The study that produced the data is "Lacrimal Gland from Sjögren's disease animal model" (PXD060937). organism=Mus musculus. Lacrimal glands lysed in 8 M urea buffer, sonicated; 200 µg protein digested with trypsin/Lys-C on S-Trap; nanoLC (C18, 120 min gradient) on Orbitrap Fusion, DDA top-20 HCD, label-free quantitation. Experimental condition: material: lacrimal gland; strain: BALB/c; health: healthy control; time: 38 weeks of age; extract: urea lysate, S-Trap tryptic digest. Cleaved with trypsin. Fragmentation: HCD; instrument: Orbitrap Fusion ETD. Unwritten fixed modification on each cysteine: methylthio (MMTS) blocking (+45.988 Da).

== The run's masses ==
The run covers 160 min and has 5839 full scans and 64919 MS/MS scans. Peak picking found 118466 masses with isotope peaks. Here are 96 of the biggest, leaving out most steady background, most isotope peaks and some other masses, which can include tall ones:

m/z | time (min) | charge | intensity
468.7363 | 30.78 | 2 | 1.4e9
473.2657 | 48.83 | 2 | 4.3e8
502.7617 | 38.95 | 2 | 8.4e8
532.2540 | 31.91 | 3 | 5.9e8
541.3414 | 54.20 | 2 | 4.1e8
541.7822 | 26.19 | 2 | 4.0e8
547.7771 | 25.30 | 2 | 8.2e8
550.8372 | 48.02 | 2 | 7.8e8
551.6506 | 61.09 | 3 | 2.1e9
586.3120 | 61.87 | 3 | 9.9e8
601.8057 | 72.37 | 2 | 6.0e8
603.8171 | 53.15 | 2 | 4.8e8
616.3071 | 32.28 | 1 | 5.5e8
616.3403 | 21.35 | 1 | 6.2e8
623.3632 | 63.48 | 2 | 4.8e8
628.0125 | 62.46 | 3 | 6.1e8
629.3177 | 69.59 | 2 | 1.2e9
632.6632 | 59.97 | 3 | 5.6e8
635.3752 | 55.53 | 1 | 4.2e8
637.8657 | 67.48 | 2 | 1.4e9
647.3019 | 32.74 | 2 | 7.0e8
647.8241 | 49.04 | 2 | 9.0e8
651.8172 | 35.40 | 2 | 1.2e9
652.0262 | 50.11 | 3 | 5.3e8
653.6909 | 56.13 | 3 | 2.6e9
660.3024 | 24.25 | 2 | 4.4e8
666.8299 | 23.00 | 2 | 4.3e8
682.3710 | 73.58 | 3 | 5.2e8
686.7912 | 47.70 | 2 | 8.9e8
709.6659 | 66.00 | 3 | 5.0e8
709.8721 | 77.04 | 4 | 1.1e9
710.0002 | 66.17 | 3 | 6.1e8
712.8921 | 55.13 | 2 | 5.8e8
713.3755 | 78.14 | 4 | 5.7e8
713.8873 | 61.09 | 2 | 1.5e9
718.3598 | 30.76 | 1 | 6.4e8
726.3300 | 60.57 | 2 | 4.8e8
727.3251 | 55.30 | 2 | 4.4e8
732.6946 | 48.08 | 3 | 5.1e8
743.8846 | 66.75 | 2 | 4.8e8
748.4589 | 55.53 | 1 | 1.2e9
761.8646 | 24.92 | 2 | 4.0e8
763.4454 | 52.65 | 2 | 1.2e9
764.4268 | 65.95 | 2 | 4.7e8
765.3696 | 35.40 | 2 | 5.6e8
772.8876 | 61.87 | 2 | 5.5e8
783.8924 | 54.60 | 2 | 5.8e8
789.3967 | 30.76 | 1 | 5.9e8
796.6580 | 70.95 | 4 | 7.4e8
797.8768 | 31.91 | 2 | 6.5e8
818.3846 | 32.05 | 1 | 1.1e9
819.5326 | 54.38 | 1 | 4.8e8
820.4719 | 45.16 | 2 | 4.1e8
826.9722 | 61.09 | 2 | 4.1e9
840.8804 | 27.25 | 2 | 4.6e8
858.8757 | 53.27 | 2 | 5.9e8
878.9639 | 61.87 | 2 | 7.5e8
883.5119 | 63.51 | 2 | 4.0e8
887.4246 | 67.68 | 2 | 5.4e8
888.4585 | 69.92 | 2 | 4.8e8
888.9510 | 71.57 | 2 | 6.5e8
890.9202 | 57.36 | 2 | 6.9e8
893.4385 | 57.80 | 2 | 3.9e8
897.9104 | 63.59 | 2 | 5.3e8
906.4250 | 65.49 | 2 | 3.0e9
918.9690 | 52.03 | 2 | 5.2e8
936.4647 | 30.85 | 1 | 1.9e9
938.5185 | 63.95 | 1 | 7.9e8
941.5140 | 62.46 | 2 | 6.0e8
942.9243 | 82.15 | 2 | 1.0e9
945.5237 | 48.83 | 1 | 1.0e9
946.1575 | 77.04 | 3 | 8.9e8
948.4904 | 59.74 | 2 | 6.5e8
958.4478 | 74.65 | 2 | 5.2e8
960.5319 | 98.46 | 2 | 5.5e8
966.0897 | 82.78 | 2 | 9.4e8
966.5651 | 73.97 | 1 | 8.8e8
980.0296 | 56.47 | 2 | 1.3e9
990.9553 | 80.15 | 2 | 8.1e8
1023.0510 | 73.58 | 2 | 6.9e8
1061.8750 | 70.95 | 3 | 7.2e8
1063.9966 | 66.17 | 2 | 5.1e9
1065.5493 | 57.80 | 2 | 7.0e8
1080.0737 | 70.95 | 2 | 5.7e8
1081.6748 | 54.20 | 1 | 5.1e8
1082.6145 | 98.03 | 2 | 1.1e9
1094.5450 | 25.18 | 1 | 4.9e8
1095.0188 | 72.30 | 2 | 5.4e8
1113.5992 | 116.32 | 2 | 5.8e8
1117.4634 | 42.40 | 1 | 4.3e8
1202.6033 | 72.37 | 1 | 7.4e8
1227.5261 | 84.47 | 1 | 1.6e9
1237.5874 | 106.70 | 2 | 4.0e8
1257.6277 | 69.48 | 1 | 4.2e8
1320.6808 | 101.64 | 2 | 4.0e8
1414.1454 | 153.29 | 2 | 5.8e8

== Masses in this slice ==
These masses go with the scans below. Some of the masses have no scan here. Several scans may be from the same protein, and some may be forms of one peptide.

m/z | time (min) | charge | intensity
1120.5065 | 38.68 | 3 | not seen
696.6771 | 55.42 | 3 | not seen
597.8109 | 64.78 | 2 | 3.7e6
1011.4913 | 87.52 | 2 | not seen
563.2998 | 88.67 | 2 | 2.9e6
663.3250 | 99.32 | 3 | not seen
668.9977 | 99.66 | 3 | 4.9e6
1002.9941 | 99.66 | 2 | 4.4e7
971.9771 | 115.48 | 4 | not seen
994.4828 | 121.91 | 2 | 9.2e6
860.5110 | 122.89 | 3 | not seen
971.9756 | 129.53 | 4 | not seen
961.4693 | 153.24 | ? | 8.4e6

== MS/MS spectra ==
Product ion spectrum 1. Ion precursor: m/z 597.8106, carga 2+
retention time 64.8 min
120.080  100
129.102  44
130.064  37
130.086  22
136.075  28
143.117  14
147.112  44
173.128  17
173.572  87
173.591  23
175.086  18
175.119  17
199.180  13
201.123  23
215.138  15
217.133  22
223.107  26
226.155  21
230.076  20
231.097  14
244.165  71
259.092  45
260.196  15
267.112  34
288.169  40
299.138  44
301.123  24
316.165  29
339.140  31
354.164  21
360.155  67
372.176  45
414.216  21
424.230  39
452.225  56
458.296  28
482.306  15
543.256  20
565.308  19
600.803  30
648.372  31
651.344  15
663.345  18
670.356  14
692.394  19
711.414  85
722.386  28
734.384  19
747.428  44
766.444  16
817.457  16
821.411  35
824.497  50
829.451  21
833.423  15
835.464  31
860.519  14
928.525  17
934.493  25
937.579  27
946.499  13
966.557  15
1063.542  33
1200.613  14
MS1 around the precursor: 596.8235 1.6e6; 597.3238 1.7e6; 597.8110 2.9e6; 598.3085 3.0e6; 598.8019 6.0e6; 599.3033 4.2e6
Labelled peaks: y1 +K at 147.112, y6 at 648.372, y7 +V at 747.428, b2 +ND at 230.076, y1-H2O at 129.102, y1-NH3 at 130.086, y10-NH3 at 1063.542, imm(F) at 120.080
Call: NDAFVPFSIGK 90%

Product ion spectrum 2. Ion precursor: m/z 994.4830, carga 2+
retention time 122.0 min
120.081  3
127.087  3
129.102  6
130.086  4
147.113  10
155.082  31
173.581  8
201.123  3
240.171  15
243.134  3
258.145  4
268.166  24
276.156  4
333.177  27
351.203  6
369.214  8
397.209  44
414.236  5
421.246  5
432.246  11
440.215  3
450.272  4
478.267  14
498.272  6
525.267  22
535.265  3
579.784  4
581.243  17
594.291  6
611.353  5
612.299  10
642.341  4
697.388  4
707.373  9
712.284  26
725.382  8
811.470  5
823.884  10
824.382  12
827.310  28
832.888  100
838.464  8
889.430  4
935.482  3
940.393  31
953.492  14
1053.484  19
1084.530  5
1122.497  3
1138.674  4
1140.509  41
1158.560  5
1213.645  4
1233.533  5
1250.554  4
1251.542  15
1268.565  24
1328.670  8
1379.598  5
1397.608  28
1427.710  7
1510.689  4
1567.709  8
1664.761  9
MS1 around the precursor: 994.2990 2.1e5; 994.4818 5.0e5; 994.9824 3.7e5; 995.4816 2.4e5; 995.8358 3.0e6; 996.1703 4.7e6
Labelled peaks: y1 +K at 147.113, y2 +E at 276.156, y3 +G at 333.177, y4 +V at 432.246, y5 +C at 581.243, y6 +M at 712.284, y7 +D at 827.310, y8 +L at 940.393, y9 +L at 1053.484, y10 +S at 1140.509, y11 +Q at 1268.565, y12 +E at 1397.608, y13 +L at 1510.689, y14 +G at 1567.709, y15 +P at 1664.761, y15^2+ at 832.888, y16^2+ +I at 889.430, b4 at 421.246, b5 +G at 478.267, b9 at 935.482, y1-H2O at 129.102, y1-NH3 at 130.086, y2-H2O at 258.145, y4-H2O at 414.236, y10-H2O at 1122.497, y11-H2O at 1250.554, y11-NH3 at 1251.542, y12-H2O at 1379.598, y15-H2O^2+ at 823.884, y15-NH3^2+ at 824.382, a5 at 450.272, int PG-CO at 127.087, int PG at 155.082, int SL at 201.123, int LE at 243.134, int IPG at 268.166, int PGLE at 397.209, int PGLEQ at 525.267, int PGLEQS at 612.299
Call: (pyro)-QVIPGLEQSLLDMCVGEK 99%

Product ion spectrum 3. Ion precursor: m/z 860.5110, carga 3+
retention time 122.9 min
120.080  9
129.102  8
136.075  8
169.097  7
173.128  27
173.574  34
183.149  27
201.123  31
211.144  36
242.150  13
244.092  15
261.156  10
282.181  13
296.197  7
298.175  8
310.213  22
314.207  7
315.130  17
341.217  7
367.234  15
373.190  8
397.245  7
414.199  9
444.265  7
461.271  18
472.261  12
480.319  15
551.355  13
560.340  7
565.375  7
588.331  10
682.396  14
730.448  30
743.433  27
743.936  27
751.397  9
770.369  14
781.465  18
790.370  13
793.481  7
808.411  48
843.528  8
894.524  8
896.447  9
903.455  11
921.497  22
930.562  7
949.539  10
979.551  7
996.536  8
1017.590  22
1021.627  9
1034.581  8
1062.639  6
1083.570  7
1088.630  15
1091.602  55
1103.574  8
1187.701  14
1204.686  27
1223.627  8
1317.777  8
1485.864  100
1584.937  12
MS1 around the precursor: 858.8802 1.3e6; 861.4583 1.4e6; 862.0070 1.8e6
Labelled peaks: y4 at 588.331, y5 +Y at 751.397, y6 +G at 808.411, y7 +I at 921.497, y8 +L at 1034.581, y9 +G at 1091.602, y10 +L at 1204.686, y11 +L at 1317.777, y13 +PA at 1485.864, y13^2+ at 743.433, y14 +V at 1584.937, b2 +SI at 201.123, b3 +L at 314.207, b3-H2O at 296.197, a2 at 173.128, int GIA at 242.150, int PAL at 282.181, int PLV at 310.213, int VGIA at 341.217, int PLVG at 367.234, int GIAM at 373.190, int PLVGI at 480.319, int PLVGIA at 551.355, int PALLGL at 565.375, imm(Y) at 136.075, y13^2+ 13C at 743.936
Call: SILPLVGIAMVPALLGLIGYHLYR 99%
Likely interfering peptide: DQAVENILLSPLVVASSLGLVSLGGK (3+), giving b2 at 244.092, y3 at 261.156, b3 at 315.130, b4 at 414.199, y5 at 461.271, y6 at 560.340, y8 at 730.448, b7 at 770.369, y9 at 843.528, y10 at 930.562, b9 at 996.536, y11 at 1017.590, b10 at 1083.570, y12 at 1088.630, y13 at 1187.701

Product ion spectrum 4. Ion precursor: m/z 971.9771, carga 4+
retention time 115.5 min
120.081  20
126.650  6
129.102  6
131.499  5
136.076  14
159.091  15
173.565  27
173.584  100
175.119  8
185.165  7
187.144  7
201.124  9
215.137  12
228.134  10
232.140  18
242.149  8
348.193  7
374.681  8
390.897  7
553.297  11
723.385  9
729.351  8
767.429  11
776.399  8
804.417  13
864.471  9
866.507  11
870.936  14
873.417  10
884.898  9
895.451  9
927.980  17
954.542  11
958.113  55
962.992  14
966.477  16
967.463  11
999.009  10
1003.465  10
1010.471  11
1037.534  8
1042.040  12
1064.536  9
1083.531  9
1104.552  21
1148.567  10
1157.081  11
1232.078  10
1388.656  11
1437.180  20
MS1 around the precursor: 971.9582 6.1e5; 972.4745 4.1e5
Labelled peaks: y1 +R at 175.119, y2 +G at 232.140, y8 at 804.417, y10 +HY at 1104.552, y16^2+ at 870.936, y18^2+ +AI at 962.992, y20^2+ +SA at 1042.040, y22^2+ +TE at 1157.081, y27^3+ at 958.113, b2 +TL at 215.137, y14-NH3^2+ at 776.399, y22-NH3^2+ at 1148.567, b5-H2O at 553.297, b7-H2O at 767.429, b8-H2O at 866.507, a2 at 187.144, parent-NH3^4+ at 967.463, int AIG at 242.149, imm(Y) at 136.076
Call: TLQVETLVQPPESCTESAAIGDTLHIHYTGSLVDGR as its M+1 isotope 90%

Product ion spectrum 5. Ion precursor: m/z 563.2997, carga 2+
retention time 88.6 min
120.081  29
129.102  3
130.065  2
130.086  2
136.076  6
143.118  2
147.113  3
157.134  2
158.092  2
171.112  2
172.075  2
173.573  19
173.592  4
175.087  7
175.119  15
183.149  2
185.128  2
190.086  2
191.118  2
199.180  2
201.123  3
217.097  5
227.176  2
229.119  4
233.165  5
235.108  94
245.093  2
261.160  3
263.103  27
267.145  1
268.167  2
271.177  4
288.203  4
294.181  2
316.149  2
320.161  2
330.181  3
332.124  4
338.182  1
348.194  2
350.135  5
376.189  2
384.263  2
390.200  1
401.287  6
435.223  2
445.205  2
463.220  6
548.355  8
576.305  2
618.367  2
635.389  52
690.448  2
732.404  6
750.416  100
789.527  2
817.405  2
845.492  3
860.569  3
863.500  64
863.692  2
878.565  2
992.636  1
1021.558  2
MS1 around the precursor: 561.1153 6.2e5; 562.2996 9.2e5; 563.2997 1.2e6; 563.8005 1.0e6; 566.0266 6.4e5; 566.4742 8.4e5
Labelled peaks: y1 +R at 175.119, y2 +I at 288.203, y3 +L at 401.287, y4 +F at 548.355, y5 +S at 635.389, y6 +D at 750.416, y7 +I at 863.500, b2 +DF at 263.103, b3 +I at 376.189, y1-NH3 at 158.092, y2-NH3 at 271.177, y3-NH3 at 384.263, y5-NH3 at 618.367, y6-H2O at 732.404, y7-H2O at 845.492, b2-H2O at 245.093, a2 at 235.108, a3 at 348.194, int LI-CO at 199.180, int ID-CO at 201.123, int LI at 227.176, int ID at 229.119, int FI-CO at 233.165, int FI at 261.160, int IDS at 316.149, int DSF-H2O at 332.124, int DSF at 350.135, int FIDS at 463.220, imm(F) at 120.081
Call: DFIDSFLIR 99%

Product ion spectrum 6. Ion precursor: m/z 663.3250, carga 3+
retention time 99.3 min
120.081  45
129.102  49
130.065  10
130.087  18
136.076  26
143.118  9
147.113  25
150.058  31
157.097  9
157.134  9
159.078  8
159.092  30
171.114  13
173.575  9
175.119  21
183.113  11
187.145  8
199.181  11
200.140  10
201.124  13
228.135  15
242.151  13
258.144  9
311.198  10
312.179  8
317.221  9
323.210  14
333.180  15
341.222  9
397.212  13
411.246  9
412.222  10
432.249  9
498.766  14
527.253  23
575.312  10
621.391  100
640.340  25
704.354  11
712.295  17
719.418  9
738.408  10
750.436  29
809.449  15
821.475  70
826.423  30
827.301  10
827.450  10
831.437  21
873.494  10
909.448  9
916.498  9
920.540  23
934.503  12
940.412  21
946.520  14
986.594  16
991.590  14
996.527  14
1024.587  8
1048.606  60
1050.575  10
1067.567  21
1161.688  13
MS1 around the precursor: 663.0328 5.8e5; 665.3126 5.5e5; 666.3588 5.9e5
The same neutral mass as scan 2, at another charge, but 23 min earlier. Recurring here: that scan's y1, y3, y4, y6, y7 and y8.
Labelled peaks: y1 +K at 147.113, y3 +GE at 333.180, y4 +V at 432.249, y6 +MC at 712.295, y7 +D at 827.301, y8 +L at 940.412, y9^2+ +L at 527.253, y1-H2O at 129.102, y1-NH3 at 130.087, y2-H2O at 258.144, b8-NH3 at 831.437, a2 at 183.113
Call: (pyro)-QVIPGLEQSLLDMCVGEK 90%

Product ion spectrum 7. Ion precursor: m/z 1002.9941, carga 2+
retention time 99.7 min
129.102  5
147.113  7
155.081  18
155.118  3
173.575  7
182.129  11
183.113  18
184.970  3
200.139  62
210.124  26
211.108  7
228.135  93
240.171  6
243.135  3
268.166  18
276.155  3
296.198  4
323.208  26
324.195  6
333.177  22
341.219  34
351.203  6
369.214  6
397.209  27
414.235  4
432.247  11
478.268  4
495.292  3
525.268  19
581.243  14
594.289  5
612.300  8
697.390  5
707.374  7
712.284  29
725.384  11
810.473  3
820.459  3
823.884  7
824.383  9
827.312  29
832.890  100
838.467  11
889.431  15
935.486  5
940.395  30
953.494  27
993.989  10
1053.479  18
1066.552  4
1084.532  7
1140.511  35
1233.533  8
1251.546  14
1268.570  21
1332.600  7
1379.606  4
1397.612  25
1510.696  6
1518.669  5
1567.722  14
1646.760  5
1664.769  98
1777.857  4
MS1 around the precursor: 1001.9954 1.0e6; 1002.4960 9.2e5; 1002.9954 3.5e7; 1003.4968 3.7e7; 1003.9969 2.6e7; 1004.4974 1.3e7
Compared with scan 6, the neutral mass is about 17.02 Da heavier. Recurring here: that scan's y1, y3, y4, y6, y7 and y8.
Labelled peaks: y1 +K at 147.113, y2 +E at 276.155, y3 +G at 333.177, y4 +V at 432.247, y5 +C at 581.243, y6 +M at 712.284, y7 +D at 827.312, y8 +L at 940.395, y9 +L at 1053.479, y10 +S at 1140.511, y11 +Q at 1268.570, y12 +E at 1397.612, y13 +L at 1510.696, y14 +G at 1567.722, y15 +P at 1664.769, y15^2+ at 832.890, y16 +I at 1777.857, y16^2+ at 889.431, b2 +QV at 228.135, b3 +I at 341.219, b5 +PG at 495.292, y1-H2O at 129.102, y4-H2O at 414.235, y11-NH3 at 1251.546, y12-H2O at 1379.606, y15-H2O at 1646.760, y15-H2O^2+ at 823.884, y15-NH3^2+ at 824.383, b2-H2O at 210.124, b2-NH3 at 211.108, b3-H2O at 323.208, b3-NH3 at 324.195, b5-NH3 at 478.268, b9-NH3 at 935.486, a2 at 200.139, parent-H2O^2+ at 993.989, int PG at 155.081, int LE at 243.135, int IPG at 268.166, int PGLE at 397.209, int PGLEQ at 525.268, int PGLEQS at 612.300
Call: QVIPGLEQSLLDMCVGEK 99%

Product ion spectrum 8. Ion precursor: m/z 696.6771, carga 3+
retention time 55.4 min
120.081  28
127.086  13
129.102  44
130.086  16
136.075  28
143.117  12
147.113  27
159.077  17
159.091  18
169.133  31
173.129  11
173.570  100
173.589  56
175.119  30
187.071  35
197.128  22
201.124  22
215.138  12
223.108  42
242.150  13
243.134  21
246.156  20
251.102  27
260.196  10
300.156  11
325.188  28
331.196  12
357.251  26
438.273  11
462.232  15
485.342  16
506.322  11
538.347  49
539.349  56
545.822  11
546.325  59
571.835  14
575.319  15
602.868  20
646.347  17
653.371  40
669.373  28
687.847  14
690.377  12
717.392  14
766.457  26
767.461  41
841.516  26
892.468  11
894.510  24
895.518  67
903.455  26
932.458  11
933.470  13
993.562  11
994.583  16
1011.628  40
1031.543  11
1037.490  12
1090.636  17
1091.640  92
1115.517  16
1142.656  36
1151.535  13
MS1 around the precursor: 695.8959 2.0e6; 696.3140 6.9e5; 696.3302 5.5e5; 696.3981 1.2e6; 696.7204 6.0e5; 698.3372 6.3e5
Labelled peaks: y1 +R at 175.119, y2 +A at 246.156, y4 +TD at 462.232, y5 +L at 575.319, y6 +A at 646.347, y7 +A at 717.392, y9 +GE at 903.455, b2 +LE at 243.134, y4-NH3^2+ at 223.108, a2 at 215.138
Call: LEAAVTQSEQQGEAALTDAR 90%

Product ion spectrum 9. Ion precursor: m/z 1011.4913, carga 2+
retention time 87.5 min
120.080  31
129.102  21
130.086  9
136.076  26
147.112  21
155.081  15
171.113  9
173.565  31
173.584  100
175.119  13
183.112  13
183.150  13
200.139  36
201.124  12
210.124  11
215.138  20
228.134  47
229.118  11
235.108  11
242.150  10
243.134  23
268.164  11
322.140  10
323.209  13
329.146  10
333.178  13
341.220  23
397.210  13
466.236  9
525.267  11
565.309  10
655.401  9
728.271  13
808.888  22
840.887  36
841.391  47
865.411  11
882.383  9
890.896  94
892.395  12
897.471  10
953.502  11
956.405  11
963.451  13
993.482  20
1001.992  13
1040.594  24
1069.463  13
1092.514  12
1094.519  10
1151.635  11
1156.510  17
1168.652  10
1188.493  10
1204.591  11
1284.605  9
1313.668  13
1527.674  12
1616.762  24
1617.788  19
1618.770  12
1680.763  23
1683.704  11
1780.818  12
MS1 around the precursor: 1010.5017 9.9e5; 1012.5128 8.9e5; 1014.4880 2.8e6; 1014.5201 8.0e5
Labelled peaks: y1 +K at 147.112, y3 +GE at 333.178, y6 +M(ox)CV at 728.271, y8 +LD at 956.405, y9 +L at 1069.463, y10 +S at 1156.510, y15 at 1680.763, y15^2+ at 840.887, b2 +QV at 228.134, b3 +I at 341.220, y1-H2O at 129.102, y1-NH3 at 130.086, y8-CH4SO at 892.395, y10-CH4SO at 1092.514, y15-CH4SO at 1616.762, y15-CH4SO^2+ at 808.888, b2-H2O at 210.124, b3-H2O at 323.209, a2 at 200.139, parent-H2O^2+ at 1001.992, int IPG at 268.164, int PGLE at 397.210, int PGLEQ at 525.267, y15^2+ 13C at 841.391
Call: QVIPGLEQSLLDM(ox)CVGEK as its M+1 isotope 90%

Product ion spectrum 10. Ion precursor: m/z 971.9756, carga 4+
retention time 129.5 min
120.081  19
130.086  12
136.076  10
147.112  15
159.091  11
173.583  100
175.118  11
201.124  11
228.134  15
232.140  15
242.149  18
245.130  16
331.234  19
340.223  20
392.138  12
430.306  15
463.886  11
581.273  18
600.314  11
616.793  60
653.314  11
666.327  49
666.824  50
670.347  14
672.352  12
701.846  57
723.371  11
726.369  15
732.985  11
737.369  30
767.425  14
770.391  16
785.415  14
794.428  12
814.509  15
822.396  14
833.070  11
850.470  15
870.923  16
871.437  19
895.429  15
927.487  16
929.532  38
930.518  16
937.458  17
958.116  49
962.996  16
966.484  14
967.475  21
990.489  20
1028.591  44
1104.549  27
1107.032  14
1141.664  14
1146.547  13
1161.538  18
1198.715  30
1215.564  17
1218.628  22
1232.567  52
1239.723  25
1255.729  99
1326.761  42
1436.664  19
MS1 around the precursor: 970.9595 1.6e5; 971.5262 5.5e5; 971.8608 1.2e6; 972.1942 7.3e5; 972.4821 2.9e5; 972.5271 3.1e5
Labelled peaks: y1 +R at 175.118, y2 +G at 232.140, y9 at 967.475, y10 +H at 1104.549, y16^2+ at 870.923, y17^2+ +I at 927.487, y18^2+ +A at 962.996, y27^2+ at 1436.664, y27^3+ at 958.116, b6 at 672.352, y11-H2O^2+ at 600.314, b7-H2O at 767.425, imm(Y) at 136.076
Call: TLQVETLVQPPESCTESAAIGDTLHIHYTGSLVDGR as its M+1 isotope 90%

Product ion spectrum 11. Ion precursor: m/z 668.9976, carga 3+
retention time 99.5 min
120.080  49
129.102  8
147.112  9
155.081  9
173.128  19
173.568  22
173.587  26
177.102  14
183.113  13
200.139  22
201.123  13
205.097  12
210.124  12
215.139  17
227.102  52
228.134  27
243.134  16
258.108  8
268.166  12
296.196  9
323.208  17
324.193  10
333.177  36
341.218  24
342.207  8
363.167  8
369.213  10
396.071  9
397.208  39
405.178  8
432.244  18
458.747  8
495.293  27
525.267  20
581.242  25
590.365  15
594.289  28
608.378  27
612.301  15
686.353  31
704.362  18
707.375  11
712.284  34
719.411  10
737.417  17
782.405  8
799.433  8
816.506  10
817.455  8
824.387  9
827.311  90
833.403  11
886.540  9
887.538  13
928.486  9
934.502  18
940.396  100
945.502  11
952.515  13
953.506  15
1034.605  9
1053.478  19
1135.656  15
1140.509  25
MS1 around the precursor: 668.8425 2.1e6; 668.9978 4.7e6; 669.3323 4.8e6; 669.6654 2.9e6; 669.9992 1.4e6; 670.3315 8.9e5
Same neutral mass as scan 7, in a different charge state and at about the same time. The peaks in common include scan 7's y3, y4, y5, y6, y7, y8, y9 and y10.
Labelled peaks: y1 +K at 147.112, y3 +GE at 333.177, y4 +V at 432.244, y5 +C at 581.242, y6 +M at 712.284, y7 +D at 827.311, y8 +L at 940.396, y9 +L at 1053.478, y10 +S at 1140.509, b2 +QV at 228.134, b3 +I at 341.218, b5 +PG at 495.293, b6 +L at 608.378, b7 +E at 737.417, b9 +QS at 952.515, y1-H2O at 129.102, b2-H2O at 210.124, b3-H2O at 323.208, b3-NH3 at 324.193, b6-H2O at 590.365, b7-H2O at 719.411, b9-H2O at 934.502, a2 at 200.139, int PG at 155.081, int SL-CO at 173.128, int SL-H2O at 183.113, int SL at 201.123, int LE-CO at 215.139, int LE at 243.134, int EQ at 258.108, int IPG at 268.166, int DMC at 396.071, int PGLE at 397.208, int PGLEQ at 525.267, int PGLEQS at 612.301
Call: QVIPGLEQSLLDMCVGEK 99%

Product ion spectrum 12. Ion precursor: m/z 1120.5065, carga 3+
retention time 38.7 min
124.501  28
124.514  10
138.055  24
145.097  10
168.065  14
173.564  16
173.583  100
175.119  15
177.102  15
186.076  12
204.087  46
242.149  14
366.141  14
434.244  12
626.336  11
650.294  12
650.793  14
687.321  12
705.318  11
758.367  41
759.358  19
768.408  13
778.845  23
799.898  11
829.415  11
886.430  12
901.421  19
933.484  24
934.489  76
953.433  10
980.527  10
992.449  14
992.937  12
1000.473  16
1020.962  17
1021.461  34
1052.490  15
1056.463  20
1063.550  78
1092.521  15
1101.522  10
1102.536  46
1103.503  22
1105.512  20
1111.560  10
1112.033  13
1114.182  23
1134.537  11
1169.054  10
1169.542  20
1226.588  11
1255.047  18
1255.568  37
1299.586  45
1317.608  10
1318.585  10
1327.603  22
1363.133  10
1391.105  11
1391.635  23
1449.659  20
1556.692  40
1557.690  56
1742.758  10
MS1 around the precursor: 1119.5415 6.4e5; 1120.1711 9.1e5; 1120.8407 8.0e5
Labelled peaks: nothing assigned
Call: unknown

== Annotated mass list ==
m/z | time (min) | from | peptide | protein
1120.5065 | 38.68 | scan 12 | unknown | -
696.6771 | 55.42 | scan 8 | LEAAVTQSEQQGEAALTDAR | Krt87 (or a close relative)
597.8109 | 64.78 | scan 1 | NDAFVPFSIGK | Cyp2a5
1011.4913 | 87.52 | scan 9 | QVIPGLEQSLLDM(ox)CVGEK as its M+1 isotope | Fkbp11
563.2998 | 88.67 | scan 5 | DFIDSFLIR | Cyp2a5 (or a close relative)
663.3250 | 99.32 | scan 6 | (pyro)-QVIPGLEQSLLDMCVGEK | Fkbp11
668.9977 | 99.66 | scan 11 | QVIPGLEQSLLDMCVGEK | Fkbp11
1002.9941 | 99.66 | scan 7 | QVIPGLEQSLLDMCVGEK | Fkbp11
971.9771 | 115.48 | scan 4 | TLQVETLVQPPESCTESAAIGDTLHIHYTGSLVDGR as its M+1 isotope | Fkbp11
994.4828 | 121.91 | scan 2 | (pyro)-QVIPGLEQSLLDMCVGEK | Fkbp11
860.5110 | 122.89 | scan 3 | SILPLVGIAMVPALLGLIGYHLYR | Fkbp11
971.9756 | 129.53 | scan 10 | TLQVETLVQPPESCTESAAIGDTLHIHYTGSLVDGR as its M+1 isotope | Fkbp11
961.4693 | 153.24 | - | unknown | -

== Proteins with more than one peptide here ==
- Scans 1 and 5: 2 peptides of Cytochrome P450 2A5 (Cyp2a5, P20852). These scans cover residues 266-274 and 426-436 of its 494 residues. 1 of the peptides could also come from a close relative.
- Scans 2, 3, 4, 6, 7, 9, 10 and 11: 3 peptides of Peptidyl-prolyl cis-trans isomerase FKBP11 (Fkbp11, Q9D1M7). These scans cover residues 37-72, 91-108 and 155-178 of its 201 residues.